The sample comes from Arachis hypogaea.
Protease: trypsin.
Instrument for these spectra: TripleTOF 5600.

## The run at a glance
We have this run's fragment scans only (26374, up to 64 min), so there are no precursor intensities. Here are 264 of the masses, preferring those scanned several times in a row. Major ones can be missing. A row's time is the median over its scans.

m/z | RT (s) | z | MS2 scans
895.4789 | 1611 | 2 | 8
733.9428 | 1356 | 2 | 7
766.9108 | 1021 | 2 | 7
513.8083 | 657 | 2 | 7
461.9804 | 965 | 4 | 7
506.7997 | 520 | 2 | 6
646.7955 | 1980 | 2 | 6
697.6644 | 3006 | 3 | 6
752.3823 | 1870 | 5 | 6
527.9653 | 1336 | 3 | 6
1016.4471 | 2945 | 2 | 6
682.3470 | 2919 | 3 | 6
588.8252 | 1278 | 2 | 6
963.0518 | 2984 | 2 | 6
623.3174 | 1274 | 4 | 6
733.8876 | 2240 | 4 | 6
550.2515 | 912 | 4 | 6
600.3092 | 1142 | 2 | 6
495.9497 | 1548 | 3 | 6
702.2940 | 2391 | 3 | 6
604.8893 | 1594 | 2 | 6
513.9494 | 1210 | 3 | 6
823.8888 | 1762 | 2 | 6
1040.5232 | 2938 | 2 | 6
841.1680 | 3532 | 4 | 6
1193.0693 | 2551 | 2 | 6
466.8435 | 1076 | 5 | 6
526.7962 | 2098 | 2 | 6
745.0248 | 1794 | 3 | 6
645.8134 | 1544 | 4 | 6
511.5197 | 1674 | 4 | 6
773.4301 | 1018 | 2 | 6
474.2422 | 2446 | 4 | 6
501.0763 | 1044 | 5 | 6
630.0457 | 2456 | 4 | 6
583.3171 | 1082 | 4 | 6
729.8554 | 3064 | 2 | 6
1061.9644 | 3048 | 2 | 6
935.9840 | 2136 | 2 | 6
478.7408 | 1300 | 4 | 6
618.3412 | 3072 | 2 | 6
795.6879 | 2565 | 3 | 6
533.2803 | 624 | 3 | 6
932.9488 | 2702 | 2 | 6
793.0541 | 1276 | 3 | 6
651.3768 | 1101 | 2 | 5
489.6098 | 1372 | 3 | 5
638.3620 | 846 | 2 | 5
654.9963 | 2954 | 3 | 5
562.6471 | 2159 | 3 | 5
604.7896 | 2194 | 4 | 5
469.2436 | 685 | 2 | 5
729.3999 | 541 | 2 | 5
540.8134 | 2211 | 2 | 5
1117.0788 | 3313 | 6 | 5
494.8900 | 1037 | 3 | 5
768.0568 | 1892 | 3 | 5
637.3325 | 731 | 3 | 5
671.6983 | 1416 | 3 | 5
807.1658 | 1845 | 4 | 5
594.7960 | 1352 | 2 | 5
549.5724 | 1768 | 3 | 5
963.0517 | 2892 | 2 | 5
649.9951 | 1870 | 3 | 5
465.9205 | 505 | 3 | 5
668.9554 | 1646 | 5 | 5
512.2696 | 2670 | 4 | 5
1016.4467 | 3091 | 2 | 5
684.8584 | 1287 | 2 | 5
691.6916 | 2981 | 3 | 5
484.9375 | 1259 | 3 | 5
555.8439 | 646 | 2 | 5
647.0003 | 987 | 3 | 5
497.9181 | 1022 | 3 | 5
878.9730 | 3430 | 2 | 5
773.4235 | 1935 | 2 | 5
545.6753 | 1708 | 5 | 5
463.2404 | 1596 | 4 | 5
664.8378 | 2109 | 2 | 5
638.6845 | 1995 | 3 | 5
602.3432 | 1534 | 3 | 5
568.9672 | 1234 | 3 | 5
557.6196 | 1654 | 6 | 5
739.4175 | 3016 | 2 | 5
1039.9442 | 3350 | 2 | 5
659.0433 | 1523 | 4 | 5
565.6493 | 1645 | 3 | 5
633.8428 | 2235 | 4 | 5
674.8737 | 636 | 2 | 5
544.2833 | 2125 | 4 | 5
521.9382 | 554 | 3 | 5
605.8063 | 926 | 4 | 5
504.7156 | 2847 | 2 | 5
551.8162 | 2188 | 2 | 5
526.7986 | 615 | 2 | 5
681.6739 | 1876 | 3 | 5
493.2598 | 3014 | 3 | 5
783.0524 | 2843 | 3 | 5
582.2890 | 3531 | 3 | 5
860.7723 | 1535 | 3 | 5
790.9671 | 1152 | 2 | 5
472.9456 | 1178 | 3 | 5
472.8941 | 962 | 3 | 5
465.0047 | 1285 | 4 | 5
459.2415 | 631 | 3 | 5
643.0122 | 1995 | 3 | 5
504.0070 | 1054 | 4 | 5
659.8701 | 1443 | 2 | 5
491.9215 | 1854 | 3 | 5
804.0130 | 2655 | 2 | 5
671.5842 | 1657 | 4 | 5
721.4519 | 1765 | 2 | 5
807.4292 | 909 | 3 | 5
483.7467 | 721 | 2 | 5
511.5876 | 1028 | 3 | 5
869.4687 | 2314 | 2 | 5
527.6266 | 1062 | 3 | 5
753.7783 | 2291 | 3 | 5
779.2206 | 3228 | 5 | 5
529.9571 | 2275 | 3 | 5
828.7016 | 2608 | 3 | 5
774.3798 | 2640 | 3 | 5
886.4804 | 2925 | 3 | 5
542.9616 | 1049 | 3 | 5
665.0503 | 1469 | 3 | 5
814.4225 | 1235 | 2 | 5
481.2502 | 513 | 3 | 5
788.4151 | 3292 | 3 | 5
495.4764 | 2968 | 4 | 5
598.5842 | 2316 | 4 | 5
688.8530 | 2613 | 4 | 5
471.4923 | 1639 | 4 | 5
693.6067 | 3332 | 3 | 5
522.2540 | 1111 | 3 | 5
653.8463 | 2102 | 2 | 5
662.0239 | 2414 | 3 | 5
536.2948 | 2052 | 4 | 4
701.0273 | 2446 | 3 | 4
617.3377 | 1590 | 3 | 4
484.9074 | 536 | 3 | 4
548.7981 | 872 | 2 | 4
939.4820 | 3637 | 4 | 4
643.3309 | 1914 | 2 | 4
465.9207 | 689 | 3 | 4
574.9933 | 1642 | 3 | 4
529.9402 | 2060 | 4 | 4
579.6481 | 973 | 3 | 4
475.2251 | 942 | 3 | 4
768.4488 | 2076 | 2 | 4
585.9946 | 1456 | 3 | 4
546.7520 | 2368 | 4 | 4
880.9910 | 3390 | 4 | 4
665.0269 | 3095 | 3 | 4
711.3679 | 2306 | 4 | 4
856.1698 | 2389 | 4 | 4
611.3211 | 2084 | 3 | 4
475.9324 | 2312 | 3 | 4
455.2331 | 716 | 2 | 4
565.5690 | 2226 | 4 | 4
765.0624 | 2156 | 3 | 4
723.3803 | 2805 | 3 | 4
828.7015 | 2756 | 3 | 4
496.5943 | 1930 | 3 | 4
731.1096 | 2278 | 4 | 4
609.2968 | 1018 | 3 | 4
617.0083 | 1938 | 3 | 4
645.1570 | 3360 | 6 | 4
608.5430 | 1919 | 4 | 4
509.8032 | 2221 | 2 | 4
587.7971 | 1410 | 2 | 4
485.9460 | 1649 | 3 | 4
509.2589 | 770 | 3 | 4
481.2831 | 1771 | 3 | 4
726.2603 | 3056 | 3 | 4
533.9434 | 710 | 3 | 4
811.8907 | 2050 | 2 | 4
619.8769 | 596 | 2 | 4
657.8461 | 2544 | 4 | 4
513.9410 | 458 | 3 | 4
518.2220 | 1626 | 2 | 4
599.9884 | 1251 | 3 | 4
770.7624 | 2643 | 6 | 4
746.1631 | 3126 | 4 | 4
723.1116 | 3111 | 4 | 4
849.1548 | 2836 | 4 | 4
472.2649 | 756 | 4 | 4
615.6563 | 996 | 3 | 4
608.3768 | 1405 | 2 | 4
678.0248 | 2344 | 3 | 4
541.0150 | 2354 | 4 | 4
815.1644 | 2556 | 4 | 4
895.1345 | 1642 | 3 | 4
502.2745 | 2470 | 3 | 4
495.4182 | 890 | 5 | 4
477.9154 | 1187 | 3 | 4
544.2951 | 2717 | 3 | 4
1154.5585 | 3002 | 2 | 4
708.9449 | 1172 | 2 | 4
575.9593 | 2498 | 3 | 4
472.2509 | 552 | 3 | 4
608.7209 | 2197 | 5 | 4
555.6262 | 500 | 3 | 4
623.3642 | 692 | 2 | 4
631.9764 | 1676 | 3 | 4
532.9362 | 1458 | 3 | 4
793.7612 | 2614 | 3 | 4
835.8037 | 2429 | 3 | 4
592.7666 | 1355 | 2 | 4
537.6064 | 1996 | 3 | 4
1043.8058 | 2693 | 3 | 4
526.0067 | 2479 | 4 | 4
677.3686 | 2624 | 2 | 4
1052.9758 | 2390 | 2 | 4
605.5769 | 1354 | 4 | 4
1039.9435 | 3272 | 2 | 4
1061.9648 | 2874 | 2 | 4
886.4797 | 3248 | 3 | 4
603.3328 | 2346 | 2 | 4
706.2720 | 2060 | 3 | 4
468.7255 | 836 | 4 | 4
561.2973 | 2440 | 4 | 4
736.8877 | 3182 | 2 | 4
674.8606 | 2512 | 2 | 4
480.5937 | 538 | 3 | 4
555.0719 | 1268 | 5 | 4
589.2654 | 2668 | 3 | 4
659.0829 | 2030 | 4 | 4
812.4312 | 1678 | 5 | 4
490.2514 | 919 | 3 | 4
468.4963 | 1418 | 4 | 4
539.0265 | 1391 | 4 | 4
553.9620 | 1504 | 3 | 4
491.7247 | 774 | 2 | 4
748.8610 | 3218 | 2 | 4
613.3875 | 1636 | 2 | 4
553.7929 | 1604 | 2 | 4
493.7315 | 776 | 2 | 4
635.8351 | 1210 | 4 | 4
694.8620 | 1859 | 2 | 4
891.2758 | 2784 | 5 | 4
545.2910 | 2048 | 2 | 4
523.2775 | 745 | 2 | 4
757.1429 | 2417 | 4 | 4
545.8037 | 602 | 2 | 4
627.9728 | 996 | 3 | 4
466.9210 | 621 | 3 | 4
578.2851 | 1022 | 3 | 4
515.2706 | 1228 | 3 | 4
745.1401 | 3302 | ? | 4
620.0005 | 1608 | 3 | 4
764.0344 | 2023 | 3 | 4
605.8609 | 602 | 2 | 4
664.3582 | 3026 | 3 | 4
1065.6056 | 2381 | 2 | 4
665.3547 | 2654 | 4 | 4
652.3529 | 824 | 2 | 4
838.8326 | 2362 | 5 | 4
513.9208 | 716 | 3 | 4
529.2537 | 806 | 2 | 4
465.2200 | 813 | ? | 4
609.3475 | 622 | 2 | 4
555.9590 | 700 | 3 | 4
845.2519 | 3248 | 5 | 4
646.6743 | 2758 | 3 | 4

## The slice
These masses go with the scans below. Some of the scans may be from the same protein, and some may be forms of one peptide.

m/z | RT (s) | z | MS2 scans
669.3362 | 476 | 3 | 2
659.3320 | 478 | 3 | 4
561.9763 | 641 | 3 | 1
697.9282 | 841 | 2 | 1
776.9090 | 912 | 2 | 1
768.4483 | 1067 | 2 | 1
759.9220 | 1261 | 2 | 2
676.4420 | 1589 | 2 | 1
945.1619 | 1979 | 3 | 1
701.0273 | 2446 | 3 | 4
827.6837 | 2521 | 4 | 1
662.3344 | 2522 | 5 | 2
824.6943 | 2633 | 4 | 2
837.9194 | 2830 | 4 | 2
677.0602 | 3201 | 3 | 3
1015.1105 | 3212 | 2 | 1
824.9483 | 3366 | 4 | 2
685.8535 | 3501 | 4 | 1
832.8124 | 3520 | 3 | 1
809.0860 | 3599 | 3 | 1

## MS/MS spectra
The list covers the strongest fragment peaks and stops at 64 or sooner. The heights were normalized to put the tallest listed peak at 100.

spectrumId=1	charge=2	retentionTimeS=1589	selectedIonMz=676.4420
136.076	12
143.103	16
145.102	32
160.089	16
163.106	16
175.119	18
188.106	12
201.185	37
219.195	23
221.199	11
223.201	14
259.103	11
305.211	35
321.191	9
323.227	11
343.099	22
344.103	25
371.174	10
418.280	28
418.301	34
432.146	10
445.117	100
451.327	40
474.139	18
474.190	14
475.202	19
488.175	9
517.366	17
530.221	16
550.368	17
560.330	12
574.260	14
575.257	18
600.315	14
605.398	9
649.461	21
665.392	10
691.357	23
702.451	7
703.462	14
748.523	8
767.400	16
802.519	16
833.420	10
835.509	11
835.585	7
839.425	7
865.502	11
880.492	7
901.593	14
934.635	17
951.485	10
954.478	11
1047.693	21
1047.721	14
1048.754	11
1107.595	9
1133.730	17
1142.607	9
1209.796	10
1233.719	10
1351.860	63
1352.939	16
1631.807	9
Peptide call: [+304.2054]-LVSVVVK[+304.2054]
Conf.: very likely
Also possible: none
Ions assigned: {"649.461": "y3", "748.523": "y4", "418.280": "y5++", "934.635": "y6", "418.301": "b1", "517.366": "b2", "703.462": "b4", "802.519": "b5", "901.593": "b6", "305.211": "cleaved tag"}

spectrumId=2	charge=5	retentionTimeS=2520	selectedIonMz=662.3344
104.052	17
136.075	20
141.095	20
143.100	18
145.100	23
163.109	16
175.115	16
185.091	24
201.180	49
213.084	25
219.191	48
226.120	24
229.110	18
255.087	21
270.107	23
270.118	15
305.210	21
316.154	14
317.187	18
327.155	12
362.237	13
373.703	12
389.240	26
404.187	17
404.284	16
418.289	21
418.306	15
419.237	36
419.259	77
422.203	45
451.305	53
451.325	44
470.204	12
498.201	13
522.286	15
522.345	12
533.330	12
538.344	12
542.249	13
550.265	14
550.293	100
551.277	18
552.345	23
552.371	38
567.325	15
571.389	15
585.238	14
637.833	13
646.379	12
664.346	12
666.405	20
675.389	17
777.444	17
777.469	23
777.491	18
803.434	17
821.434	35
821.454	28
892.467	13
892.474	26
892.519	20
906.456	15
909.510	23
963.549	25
Peptide call: [+304.2054]-NMITGAAQMDGGILVVSAPDGPMPQTK[+304.2054]
Conf.: very likely
Also possible: none
Ions assigned: {"451.325": "y1", "552.371": "y2", "777.469": "y4", "389.240": "y4++", "637.833": "y9++", "419.259": "b1", "550.293": "b2", "821.454": "b5", "892.474": "b6", "664.346": "y10-H2O++", "803.434": "b5-H2O", "270.107": "internal PDG", "498.201": "internal PDGPM", "104.052": "imm(M)", "305.210": "cleaved tag"}

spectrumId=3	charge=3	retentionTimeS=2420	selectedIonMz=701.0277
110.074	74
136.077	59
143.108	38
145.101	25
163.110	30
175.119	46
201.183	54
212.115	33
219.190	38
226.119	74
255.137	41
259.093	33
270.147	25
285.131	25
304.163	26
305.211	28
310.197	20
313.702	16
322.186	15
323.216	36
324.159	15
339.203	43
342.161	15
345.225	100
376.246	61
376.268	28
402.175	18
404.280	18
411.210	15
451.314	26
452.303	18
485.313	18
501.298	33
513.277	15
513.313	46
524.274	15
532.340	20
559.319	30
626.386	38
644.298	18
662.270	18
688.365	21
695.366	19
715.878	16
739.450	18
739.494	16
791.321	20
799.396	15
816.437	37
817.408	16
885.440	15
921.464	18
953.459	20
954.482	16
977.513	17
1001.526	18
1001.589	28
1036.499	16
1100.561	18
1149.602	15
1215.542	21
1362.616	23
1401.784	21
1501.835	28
Peptide call: [+304.2054]-AHLLFDFHQEVDGLR
Conf.: near certain
Also possible: none
Ions assigned: {"175.119": "y1", "345.225": "y3", "559.319": "y5", "688.365": "y6", "816.437": "y7", "1100.561": "y9", "376.246": "b1", "513.313": "b2", "626.386": "b3", "313.702": "b3++", "1001.589": "b6", "501.298": "b6++", "799.396": "y7-NH3", "485.313": "a2", "695.366": "precursor-NH3+++"}

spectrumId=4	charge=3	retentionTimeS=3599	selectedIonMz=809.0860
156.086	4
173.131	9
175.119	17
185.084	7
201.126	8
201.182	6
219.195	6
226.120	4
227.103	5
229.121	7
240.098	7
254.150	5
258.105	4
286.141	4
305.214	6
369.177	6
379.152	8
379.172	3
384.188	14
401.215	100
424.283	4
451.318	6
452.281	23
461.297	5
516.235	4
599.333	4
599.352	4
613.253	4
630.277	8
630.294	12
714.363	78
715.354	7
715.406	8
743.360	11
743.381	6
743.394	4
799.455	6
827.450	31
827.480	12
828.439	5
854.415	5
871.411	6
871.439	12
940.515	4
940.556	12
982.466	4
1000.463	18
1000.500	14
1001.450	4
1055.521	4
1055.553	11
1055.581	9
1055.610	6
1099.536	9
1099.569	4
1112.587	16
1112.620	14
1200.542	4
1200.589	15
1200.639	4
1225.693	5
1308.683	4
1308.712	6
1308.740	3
Peptide call: [+304.2054]-FFDILDGLTVEQINDPER
Conf.: near certain
Also possible: none
Ions assigned: {"175.119": "y1", "401.215": "y3", "516.235": "y4", "630.277": "y5", "743.360": "y6", "871.439": "y7", "1000.463": "y8", "1099.536": "y9", "1200.589": "y10", "452.281": "b1", "599.352": "b2", "714.363": "b3", "827.450": "b4", "940.556": "b5", "1055.581": "b6", "1112.587": "b7", "1225.693": "b8", "384.188": "y3-NH3", "613.253": "y5-NH3", "854.415": "y7-NH3", "982.466": "y8-H2O", "1308.712": "b9-H2O", "424.283": "a1", "227.103": "internal PE", "286.141": "internal LDG", "305.214": "cleaved tag"}

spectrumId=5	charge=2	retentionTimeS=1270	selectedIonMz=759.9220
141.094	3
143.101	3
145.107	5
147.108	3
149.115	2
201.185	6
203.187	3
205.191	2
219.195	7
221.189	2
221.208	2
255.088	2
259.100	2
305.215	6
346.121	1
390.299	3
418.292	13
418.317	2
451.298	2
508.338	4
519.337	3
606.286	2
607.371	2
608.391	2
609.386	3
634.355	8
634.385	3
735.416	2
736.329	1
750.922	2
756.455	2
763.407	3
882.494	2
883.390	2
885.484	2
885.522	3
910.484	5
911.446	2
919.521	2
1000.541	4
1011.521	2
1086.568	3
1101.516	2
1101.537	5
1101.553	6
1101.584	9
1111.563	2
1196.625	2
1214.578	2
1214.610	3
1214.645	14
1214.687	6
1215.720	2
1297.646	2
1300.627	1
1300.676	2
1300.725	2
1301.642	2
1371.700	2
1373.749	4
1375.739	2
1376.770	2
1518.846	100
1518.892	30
Peptide call: [+304.2054]-ITDEFTGK[+304.2054]
Conf.: near certain
Also possible: none
Ions assigned: {"508.338": "y2", "609.386": "y3", "756.455": "y4", "885.484": "y5", "1000.541": "y6", "1101.584": "y7", "418.292": "b1", "519.337": "b2", "763.407": "b4", "910.484": "b5", "1011.521": "b6", "390.299": "a1", "735.416": "a4", "750.922": "precursor-H2O++"}

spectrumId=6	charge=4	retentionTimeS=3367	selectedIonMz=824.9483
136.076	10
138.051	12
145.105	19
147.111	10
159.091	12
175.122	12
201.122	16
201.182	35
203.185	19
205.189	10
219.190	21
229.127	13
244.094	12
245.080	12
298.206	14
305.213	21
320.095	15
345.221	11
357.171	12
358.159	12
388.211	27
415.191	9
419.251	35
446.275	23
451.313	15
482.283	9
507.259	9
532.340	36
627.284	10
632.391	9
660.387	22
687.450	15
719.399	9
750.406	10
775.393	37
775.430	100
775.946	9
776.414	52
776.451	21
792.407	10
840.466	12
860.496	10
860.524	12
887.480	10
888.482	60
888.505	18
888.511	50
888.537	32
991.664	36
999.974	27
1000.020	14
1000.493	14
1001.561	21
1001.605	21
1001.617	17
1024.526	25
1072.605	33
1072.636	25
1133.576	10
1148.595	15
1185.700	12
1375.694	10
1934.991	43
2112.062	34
Peptide call: [+304.2054]-NLQDIIAILGM[+15.9949]DELSEDDK[+304.2054]LTVAR
Conf.: near certain
Also possible: none
Ions assigned: {"175.122": "y1", "345.221": "y3", "446.275": "y4", "991.664": "y6", "719.399": "y10++", "775.946": "y11++", "840.466": "y12++", "1000.020": "y15++", "2112.062": "y16", "1148.595": "y18++", "419.251": "b1", "532.340": "b2", "660.387": "b3", "775.430": "b4", "888.511": "b5", "1001.605": "b6", "1072.636": "b7", "1185.700": "b8", "229.127": "y2-NH3", "860.524": "a5", "320.095": "internal GM[+15.9949]D", "776.451": "internal DDK[+304.2054]L", "792.407": "internal EDDK[+304.2054]", "305.213": "cleaved tag"}

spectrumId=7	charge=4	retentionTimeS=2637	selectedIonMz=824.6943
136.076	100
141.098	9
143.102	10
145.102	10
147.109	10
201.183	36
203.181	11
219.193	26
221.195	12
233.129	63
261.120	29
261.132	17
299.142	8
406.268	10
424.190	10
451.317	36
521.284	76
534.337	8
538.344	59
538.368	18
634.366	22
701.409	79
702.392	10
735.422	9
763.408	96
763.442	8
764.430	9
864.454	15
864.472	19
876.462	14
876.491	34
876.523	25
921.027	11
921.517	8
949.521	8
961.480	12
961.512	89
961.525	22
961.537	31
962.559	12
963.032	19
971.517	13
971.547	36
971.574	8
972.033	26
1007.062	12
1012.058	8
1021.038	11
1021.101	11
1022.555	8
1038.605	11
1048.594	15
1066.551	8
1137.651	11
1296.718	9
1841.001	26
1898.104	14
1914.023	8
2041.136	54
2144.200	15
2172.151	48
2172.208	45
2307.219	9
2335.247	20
Peptide call: [+304.2054]-TDLEIPIAIRPTSETVMYPYYSK[+304.2054]
Conf.: near certain
Also possible: none
Ions assigned: {"451.317": "y1", "538.344": "y2", "701.409": "y3", "864.472": "y4", "961.525": "y5", "521.284": "b2", "634.366": "b3", "763.408": "b4", "876.491": "b5", "1841.001": "b14", "921.027": "b14++", "971.547": "b15++", "2041.136": "b16", "2172.208": "b17", "2335.247": "b18", "963.032": "b15-NH3++", "1012.058": "b16-H2O++", "233.129": "internal YP-CO", "261.120": "internal YP", "136.076": "imm(Y)"}

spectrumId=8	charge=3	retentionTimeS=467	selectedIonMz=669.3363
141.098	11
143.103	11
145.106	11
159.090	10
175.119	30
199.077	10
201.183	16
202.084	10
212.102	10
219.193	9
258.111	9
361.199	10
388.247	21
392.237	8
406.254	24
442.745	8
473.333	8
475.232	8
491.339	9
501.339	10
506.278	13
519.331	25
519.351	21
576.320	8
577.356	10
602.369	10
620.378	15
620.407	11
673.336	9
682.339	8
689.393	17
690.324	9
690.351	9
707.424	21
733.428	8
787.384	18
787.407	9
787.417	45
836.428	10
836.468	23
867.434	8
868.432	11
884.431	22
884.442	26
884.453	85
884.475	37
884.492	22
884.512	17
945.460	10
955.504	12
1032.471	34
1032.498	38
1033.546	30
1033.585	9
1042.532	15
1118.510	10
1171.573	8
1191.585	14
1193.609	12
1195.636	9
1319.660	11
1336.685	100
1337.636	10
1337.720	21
Peptide call: [+304.2054]-TITSEQSAPPNSNSIR
Conf.: near certain
Also possible: none
Ions assigned: {"175.119": "y1", "576.320": "y5", "690.351": "y6", "787.407": "y7", "884.453": "y8", "955.504": "y9", "1042.532": "y10", "406.254": "b1", "519.351": "b2", "707.424": "b4", "836.468": "b5", "673.336": "y6-NH3", "867.434": "y8-NH3", "501.339": "b2-H2O", "1033.546": "b7-H2O"}

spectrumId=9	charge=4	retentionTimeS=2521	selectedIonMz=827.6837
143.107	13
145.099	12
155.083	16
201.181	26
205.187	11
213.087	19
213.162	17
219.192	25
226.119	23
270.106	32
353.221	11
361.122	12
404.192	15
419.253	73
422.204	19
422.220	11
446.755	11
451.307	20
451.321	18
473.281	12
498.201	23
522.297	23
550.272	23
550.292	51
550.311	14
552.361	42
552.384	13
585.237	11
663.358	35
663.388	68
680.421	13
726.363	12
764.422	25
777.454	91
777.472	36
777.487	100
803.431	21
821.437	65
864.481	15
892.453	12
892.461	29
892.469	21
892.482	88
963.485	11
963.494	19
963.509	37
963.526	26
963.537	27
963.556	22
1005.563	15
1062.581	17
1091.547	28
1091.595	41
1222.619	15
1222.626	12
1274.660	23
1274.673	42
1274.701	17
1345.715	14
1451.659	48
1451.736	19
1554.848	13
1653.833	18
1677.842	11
Same neutral mass as scan 2, in a different charge state and at about the same time. The peaks in common include scan 2's b1, b2, b5, b6, y1, y2 and y4.
Peptide call: [+304.2054]-NMITGAAQMDGGILVVSAPDGPMPQTK[+304.2054]
Conf.: near certain
Also possible: none
Ions assigned: {"451.321": "y1", "552.361": "y2", "680.421": "y3", "777.472": "y4", "1005.563": "y6", "1062.581": "y7", "1274.673": "y9", "1345.715": "y10", "419.253": "b1", "550.292": "b2", "663.388": "b3", "764.422": "b4", "821.437": "b5", "892.482": "b6", "963.526": "b7", "1091.595": "b8", "1222.619": "b9", "1451.659": "b12", "1677.842": "b14", "803.431": "b5-H2O", "522.297": "a2", "864.481": "a6", "213.087": "internal PD", "226.119": "internal PQ", "270.106": "internal PDG", "498.201": "internal PDGPM"}

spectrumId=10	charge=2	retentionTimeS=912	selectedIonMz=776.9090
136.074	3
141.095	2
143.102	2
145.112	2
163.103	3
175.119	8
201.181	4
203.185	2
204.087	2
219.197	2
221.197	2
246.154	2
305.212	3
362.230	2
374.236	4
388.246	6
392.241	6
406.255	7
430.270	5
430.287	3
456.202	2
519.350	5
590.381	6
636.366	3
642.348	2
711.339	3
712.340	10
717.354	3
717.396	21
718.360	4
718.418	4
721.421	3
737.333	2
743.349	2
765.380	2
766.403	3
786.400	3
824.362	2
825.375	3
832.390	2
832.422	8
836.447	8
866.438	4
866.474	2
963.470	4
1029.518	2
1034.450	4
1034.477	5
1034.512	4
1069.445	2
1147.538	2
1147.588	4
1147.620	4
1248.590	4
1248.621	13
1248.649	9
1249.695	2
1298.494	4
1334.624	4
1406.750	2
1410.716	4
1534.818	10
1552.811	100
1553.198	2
Peptide call: [+304.2054]-TIAMDGTEGVVR
Conf.: near certain
Also possible: none
Ions assigned: {"175.119": "y1", "430.270": "y4", "717.396": "y7", "832.422": "y8", "963.470": "y9", "1034.477": "y10", "1147.588": "y11", "406.255": "b1", "519.350": "b2", "590.381": "b3", "721.421": "b4", "836.447": "b5", "642.348": "y6-H2O", "305.212": "cleaved tag"}

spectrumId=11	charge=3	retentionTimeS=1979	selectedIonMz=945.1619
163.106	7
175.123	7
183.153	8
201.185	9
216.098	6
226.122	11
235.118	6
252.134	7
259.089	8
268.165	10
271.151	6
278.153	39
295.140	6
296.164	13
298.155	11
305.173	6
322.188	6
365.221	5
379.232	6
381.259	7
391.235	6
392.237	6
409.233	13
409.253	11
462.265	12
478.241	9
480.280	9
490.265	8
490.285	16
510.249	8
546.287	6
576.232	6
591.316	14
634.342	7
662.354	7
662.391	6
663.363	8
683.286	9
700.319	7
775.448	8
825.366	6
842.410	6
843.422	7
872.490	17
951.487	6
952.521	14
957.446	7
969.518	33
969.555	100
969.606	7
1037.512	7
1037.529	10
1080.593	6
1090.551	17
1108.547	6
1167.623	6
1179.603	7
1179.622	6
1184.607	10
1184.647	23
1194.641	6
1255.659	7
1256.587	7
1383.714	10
Peptide call: [+42.0106]-SAPPTLPQSTNTAAAGAASQPPIATPAFR
Conf.: very likely
Also possible: none
Ions assigned: {"322.188": "y2", "490.285": "y4", "591.316": "y5", "296.164": "y5++", "662.354": "y6", "775.448": "y7", "872.490": "y8", "969.555": "y9", "1184.647": "y11", "1255.659": "y12", "1383.714": "y14", "952.521": "y9-NH3", "1080.593": "y10-NH3", "1167.623": "y11-NH3", "379.232": "internal PPIA", "480.280": "internal PPIAT"}

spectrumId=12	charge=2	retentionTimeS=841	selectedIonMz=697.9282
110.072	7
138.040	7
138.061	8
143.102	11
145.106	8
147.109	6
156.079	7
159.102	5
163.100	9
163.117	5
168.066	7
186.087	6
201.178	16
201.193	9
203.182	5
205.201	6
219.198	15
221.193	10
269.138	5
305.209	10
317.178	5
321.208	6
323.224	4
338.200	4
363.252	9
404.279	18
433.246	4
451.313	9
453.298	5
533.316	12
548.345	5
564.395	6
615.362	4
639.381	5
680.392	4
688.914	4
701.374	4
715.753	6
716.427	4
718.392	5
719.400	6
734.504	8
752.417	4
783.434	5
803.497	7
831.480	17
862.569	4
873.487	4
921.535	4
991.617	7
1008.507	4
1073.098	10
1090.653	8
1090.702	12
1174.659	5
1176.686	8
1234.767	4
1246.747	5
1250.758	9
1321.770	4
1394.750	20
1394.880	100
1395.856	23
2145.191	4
Peptide call: [+304.2054]-VEQGIIK[+304.2054]
Conf.: very likely
Also possible: none
Ions assigned: {"451.313": "y1", "564.395": "y2", "734.504": "y4", "862.569": "y5", "991.617": "y6", "404.279": "b1", "533.316": "b2", "718.392": "b4", "831.480": "b5", "701.374": "b4-NH3", "305.209": "cleaved tag"}

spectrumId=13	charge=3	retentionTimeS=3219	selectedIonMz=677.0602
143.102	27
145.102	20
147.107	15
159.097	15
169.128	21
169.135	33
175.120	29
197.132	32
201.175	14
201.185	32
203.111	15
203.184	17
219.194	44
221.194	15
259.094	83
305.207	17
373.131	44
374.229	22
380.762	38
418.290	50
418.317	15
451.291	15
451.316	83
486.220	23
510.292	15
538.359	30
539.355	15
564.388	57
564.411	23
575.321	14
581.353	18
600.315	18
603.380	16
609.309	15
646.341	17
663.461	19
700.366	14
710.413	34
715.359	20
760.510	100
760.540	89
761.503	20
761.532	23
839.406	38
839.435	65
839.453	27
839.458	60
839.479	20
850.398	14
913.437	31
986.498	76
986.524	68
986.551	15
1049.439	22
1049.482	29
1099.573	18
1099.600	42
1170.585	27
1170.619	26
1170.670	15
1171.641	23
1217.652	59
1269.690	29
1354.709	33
Peptide call: [+304.2054]-IYEEFLAVPVIK[+304.2054]
Conf.: near certain
Also possible: none
Ions assigned: {"451.316": "y1", "564.411": "y2", "663.461": "y3", "760.510": "y4", "380.762": "y4++", "418.290": "b1", "581.353": "b2", "710.413": "b3", "839.453": "b4", "986.524": "b5", "1099.600": "b6", "1170.619": "b7", "1269.690": "b8", "305.207": "cleaved tag"}

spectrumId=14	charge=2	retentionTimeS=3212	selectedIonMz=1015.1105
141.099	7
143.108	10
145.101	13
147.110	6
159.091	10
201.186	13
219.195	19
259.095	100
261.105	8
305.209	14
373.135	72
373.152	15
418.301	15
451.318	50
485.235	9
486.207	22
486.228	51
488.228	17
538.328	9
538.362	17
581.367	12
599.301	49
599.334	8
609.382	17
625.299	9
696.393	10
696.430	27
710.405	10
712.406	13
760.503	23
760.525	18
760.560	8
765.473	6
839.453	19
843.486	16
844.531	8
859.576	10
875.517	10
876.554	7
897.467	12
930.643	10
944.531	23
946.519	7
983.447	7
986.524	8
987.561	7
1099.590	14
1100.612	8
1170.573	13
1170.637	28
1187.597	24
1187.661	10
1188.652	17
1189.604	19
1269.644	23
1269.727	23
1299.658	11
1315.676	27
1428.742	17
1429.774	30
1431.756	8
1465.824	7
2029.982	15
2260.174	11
Same neutral mass as scan 13, in a different charge state and at about the same time. Recurring here: scan 13's b2, b3, b4, b5, b6, b7, y1 and y4.
Peptide call: [+304.2054]-IYEEFLAVPVIK[+304.2054]
Conf.: near certain
Also possible: none
Ions assigned: {"451.318": "y1", "760.525": "y4", "859.576": "y5", "930.643": "y6", "418.301": "b1", "581.367": "b2", "710.405": "b3", "839.453": "b4", "986.524": "b5", "1099.590": "b6", "1170.637": "b7", "1269.727": "b8", "1465.824": "b10"}

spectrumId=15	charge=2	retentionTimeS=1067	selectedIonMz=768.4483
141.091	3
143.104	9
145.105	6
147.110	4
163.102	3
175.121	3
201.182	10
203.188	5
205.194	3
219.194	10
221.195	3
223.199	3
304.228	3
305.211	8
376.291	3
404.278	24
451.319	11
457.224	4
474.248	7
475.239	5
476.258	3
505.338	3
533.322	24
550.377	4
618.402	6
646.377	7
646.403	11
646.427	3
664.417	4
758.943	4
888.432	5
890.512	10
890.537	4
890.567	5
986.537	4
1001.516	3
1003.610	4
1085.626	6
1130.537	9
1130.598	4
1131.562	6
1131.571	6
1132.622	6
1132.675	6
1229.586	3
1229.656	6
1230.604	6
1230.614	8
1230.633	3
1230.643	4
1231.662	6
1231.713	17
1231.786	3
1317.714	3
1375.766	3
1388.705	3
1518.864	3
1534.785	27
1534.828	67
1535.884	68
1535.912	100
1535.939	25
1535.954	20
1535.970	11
Peptide call: [+304.2054]-VELPENVK[+304.2054]
Conf.: near certain
Also possible: none
Ions assigned: {"451.319": "y1", "550.377": "y2", "664.417": "y3", "890.537": "y5", "1003.610": "y6", "404.278": "b1", "533.322": "b2", "646.403": "b3", "986.537": "b6", "1085.626": "b7", "376.291": "a1", "505.338": "a2", "618.402": "a3", "1535.912": "precursor", "305.211": "cleaved tag"}

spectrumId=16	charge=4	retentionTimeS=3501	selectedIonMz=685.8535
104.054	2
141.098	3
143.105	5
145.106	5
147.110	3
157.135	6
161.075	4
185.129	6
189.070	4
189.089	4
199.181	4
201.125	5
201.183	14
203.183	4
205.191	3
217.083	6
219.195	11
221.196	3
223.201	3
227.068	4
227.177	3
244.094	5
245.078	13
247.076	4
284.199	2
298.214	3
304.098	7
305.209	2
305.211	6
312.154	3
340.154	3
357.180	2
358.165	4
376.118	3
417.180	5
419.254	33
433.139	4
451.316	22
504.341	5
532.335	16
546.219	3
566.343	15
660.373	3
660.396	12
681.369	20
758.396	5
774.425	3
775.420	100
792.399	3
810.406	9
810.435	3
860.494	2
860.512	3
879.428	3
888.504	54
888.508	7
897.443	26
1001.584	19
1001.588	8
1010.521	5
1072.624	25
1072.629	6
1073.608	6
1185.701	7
Relative to scan 6, this peptide measures about 556.38 Da lighter. Recurring here: scan 6's b1, b2, b3, b4, b5, b6, b7 and b8.
Peptide call: [+304.2054]-NLQDIIAILGMDELSEDDK[+304.2054]
Conf.: near certain
Also possible: none
Ions assigned: {"451.316": "y1", "566.343": "y2", "681.369": "y3", "810.406": "y4", "897.443": "y5", "1010.521": "y6", "419.254": "b1", "532.335": "b2", "660.396": "b3", "775.420": "b4", "888.508": "b5", "1001.588": "b6", "1072.629": "b7", "1185.701": "b8", "792.399": "y4-H2O", "879.428": "y5-H2O", "758.396": "b4-NH3", "504.341": "a2", "860.512": "a5", "157.135": "internal IA-CO", "161.075": "internal GM-CO", "185.129": "internal IA", "189.070": "internal GM", "217.083": "internal SE", "245.078": "internal DE", "298.214": "internal IIA", "376.118": "internal MDE", "417.180": "internal LGMD", "433.139": "internal GMDE", "104.054": "imm(M)", "305.211": "cleaved tag"}

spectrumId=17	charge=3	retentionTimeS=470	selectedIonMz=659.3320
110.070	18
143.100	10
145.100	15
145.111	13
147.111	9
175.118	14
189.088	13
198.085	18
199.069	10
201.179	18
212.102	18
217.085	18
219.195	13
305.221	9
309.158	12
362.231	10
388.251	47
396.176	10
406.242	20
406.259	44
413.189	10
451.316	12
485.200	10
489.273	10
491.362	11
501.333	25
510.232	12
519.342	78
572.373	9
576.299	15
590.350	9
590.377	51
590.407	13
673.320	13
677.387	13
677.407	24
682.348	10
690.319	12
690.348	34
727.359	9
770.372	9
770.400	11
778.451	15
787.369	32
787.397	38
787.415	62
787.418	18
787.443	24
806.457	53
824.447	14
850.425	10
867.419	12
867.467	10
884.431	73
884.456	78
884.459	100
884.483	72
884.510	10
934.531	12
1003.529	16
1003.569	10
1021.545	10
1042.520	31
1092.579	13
Peptide call: [+304.2054]-TIASEQSAPPNSNSIR
Conf.: near certain
Also possible: none
Ions assigned: {"175.118": "y1", "489.273": "y4", "576.299": "y5", "690.348": "y6", "787.397": "y7", "884.459": "y8", "1042.520": "y10", "406.259": "b1", "519.342": "b2", "590.377": "b3", "677.407": "b4", "806.457": "b5", "934.531": "b6", "1021.545": "b7", "1092.579": "b8", "673.320": "y6-NH3", "770.372": "y7-NH3", "867.419": "y8-NH3", "501.333": "b2-H2O", "572.373": "b3-H2O", "1003.529": "b7-H2O", "212.102": "internal PN", "510.232": "internal PPNSN"}

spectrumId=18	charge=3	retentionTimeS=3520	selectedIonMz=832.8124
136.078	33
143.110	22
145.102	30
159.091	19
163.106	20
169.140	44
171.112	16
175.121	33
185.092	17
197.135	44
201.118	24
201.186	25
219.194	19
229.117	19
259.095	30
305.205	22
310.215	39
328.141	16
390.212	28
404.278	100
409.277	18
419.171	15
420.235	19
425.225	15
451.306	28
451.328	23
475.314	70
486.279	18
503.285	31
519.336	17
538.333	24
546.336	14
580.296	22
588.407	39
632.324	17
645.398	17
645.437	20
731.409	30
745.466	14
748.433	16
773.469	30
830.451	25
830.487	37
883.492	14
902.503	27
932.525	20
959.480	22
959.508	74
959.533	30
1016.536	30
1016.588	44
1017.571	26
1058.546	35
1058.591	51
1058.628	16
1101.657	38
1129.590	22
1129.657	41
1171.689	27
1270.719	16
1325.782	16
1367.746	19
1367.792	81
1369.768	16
Peptide call: [+304.2054]-VAIGQEGGIPVLVEVVELGSAR
Conf.: near certain
Also possible: none
Ions assigned: {"175.121": "y1", "390.212": "y4", "503.285": "y5", "632.324": "y6", "731.409": "y7", "830.487": "y8", "959.508": "y9", "1058.591": "y10", "1171.689": "y11", "1270.719": "y12", "1367.792": "y13", "404.278": "b1", "475.314": "b2", "588.407": "b3", "645.437": "b4", "773.469": "b5", "959.533": "b7", "1016.588": "b8", "1129.657": "b9", "1325.782": "b11", "486.279": "y5-NH3", "1101.657": "a9", "171.112": "internal IG", "229.117": "internal VE", "310.215": "internal IPV"}

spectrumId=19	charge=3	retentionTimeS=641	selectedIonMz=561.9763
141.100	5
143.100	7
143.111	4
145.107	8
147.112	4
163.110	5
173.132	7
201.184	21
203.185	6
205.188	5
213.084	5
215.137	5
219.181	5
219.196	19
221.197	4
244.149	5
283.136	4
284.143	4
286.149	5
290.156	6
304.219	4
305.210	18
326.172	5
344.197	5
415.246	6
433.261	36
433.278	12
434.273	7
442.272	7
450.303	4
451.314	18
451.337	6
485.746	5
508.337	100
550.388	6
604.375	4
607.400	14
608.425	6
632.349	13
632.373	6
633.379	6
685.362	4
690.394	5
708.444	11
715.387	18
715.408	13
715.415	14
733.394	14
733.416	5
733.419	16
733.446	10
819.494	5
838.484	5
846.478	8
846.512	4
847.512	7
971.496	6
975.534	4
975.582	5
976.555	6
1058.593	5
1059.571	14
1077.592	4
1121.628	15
Peptide call: [+304.2054]-HENLGDYVK[+304.2054] with an M+1 precursor
Conf.: likely
Also possible: none
Ions assigned: {"451.314": "y1", "550.388": "y2", "442.272": "b1", "685.362": "b3", "485.746": "b6++", "305.210": "cleaved tag"}

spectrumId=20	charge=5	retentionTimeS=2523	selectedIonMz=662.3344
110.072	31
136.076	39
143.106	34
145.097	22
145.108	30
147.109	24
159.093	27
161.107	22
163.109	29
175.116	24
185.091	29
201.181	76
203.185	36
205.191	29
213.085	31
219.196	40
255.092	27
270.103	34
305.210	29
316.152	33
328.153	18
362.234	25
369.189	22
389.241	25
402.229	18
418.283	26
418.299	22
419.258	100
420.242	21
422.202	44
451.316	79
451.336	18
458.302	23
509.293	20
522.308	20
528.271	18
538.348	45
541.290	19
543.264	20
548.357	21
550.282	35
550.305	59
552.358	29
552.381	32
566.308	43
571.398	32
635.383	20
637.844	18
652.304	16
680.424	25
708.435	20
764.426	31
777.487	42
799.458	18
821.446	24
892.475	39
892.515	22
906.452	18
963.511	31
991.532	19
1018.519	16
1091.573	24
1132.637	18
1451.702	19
Same precursor as scan 2 and at about the same time. Shared peaks include that scan's b2, b5, b6, y1, y2, y4, y4++ and y9++.
Peptide call: [+304.2054]-NMITGAAQMDGGILVVSAPDGPMPQTK[+304.2054]
Conf.: near certain
Also possible: none
Ions assigned: {"451.316": "y1", "552.358": "y2", "680.424": "y3", "777.487": "y4", "389.241": "y4++", "637.844": "y9++", "419.258": "b1", "550.305": "b2", "764.426": "b4", "821.446": "b5", "892.475": "b6", "963.511": "b7", "1091.573": "b8", "1451.702": "b12", "522.308": "a2", "635.383": "a3", "305.210": "cleaved tag"}

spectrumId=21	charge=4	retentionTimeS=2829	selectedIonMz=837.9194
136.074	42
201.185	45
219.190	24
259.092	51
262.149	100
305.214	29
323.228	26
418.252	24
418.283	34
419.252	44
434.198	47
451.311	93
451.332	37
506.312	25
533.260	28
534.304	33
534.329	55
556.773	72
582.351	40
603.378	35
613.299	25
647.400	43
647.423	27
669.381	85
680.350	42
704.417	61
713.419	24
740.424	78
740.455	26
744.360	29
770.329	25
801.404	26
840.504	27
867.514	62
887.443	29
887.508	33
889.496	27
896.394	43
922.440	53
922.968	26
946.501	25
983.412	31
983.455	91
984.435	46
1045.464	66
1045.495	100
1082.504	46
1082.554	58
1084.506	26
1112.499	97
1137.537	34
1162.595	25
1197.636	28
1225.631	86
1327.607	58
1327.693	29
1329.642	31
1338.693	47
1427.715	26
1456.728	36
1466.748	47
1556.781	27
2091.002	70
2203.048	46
Peptide call: [+304.2054]-GGLATGQGTDASHVSEAMDLATSFASMK[+304.2054]
Conf.: near certain
Also possible: none
Ions assigned: {"451.311": "y1", "582.351": "y2", "669.381": "y3", "740.424": "y4", "887.508": "y5", "419.252": "b2", "603.378": "b4", "704.417": "b5", "889.496": "b7", "946.501": "b8", "1162.595": "b10", "1556.781": "b14", "922.440": "b17++", "1045.495": "b19++", "2203.048": "b20", "1137.537": "b21++", "744.360": "y11-H2O++", "1456.728": "y26-H2O++"}

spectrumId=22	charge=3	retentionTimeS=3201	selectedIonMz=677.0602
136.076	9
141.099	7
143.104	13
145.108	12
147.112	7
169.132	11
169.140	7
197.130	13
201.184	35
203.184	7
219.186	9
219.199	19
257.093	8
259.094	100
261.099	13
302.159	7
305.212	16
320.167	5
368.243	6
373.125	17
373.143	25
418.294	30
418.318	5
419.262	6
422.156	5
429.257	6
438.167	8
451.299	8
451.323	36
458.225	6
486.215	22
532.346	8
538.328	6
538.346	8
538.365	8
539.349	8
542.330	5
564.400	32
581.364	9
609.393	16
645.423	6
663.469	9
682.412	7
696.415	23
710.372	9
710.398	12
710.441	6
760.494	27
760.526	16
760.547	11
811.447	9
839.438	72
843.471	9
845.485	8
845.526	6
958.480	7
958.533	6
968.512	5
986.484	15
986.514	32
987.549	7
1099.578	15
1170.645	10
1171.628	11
The same precursor as scan 13 and at about the same time. The peaks in common include that scan's b4, b5, b6, b7, y1, y2, y3 and y4.
Peptide call: [+304.2054]-IYEEFLAVPVIK[+304.2054]
Conf.: near certain
Also possible: none
Ions assigned: {"451.323": "y1", "564.400": "y2", "663.469": "y3", "760.526": "y4", "418.294": "b1", "581.364": "b2", "710.398": "b3", "839.438": "b4", "986.514": "b5", "1099.578": "b6", "1170.645": "b7", "968.512": "b5-H2O", "682.412": "a3", "811.447": "a4", "422.156": "internal YEE", "136.076": "imm(Y)", "305.212": "cleaved tag"}

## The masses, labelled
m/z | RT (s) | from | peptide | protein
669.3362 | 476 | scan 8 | [+304.2054]-TITSEQSAPPNSNSIR | a variant or close relative of Peroxidase (A0A444ZDN9)
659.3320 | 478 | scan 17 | [+304.2054]-TIASEQSAPPNSNSIR | Peroxidase (A0A444ZDN9)
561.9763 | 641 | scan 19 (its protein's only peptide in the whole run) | [+304.2054]-HENLGDYVK[+304.2054] with an M+1 precursor (uncertain) | Amidase domain-containing protein (A0A445BKB2), if the peptide is right (rests on one peptide)
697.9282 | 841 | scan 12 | [+304.2054]-VEQGIIK[+304.2054] | Elongation factor Tu (A0A445CKV5)
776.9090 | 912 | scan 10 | [+304.2054]-TIAMDGTEGVVR | ATP synthase subunit beta (A0A444XW75)
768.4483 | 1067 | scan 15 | [+304.2054]-VELPENVK[+304.2054] | Elongation factor Tu (A0A445CKV5)
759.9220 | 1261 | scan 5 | [+304.2054]-ITDEFTGK[+304.2054] | ATP synthase subunit beta (A0A444XW75)
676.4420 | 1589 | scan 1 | [+304.2054]-LVSVVVK[+304.2054] | Alanine--tRNA ligase (A0A445E3E5)
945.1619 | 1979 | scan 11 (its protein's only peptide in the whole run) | [+42.0106]-SAPPTLPQSTNTAAAGAASQPPIATPAFR | PRA1 family protein (A0A444YDN0) (rests on one peptide)
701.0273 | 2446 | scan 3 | [+304.2054]-AHLLFDFHQEVDGLR | PURA
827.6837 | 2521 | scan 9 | [+304.2054]-NMITGAAQMDGGILVVSAPDGPMPQTK[+304.2054] | Elongation factor Tu (A0A445CKV5)
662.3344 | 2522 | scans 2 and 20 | [+304.2054]-NMITGAAQMDGGILVVSAPDGPMPQTK[+304.2054] | Elongation factor Tu (A0A445CKV5)
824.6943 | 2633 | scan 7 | [+304.2054]-TDLEIPIAIRPTSETVMYPYYSK[+304.2054] | proline--tRNA ligase (A0A445CMW9)
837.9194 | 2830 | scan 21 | [+304.2054]-GGLATGQGTDASHVSEAMDLATSFASMK[+304.2054] | Alanine--tRNA ligase (A0A445E3E5)
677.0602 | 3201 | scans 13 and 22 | [+304.2054]-IYEEFLAVPVIK[+304.2054] | proline--tRNA ligase (A0A445CMW9)
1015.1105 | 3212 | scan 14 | [+304.2054]-IYEEFLAVPVIK[+304.2054] | proline--tRNA ligase (A0A445CMW9)
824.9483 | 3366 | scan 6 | [+304.2054]-NLQDIIAILGM[+15.9949]DELSEDDK[+304.2054]LTVAR | ATP synthase subunit beta (A0A444XW75)
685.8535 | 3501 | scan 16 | [+304.2054]-NLQDIIAILGMDELSEDDK[+304.2054] | ATP synthase subunit beta (A0A444XW75)
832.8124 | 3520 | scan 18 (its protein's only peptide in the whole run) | [+304.2054]-VAIGQEGGIPVLVEVVELGSAR | RING-type E3 ubiquitin transferase (A0A445EVD3) (rests on one peptide)
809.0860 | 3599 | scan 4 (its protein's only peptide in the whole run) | [+304.2054]-FFDILDGLTVEQINDPER | XS domain-containing protein (A0A445EGM7) (rests on one peptide)

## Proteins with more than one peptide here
- Scans 1 and 21: 2 peptides of Alanine--tRNA ligase (Ahy_A03g016492, A0A445E3E5). These scans cover residues 406-412 and 974-1001 of its 1003 residues.
- Scans 2, 9, 12, 15 and 20: 3 peptides of Elongation factor Tu (Ahy_A06g026563, A0A445CKV5). These scans cover residues 147-173, 290-296 and 402-409 of its 454 residues.
- Scans 5, 6, 10 and 16: 4 peptides of ATP synthase subunit beta (Ahy_B09g099922, A0A444XW75). These scans cover residues 79-86, 139-150 and 474-497 of its 570 residues.
- Scans 7, 13, 14 and 22: 2 peptides of proline--tRNA ligase (Ahy_A06g027203, A0A445CMW9). These scans cover residues 123-145 and 209-220 of its 510 residues.
- Scans 8 and 17: 2 peptides of Peroxidase (Ahy_B04g069825, A0A444ZDN9) or of its close relatives.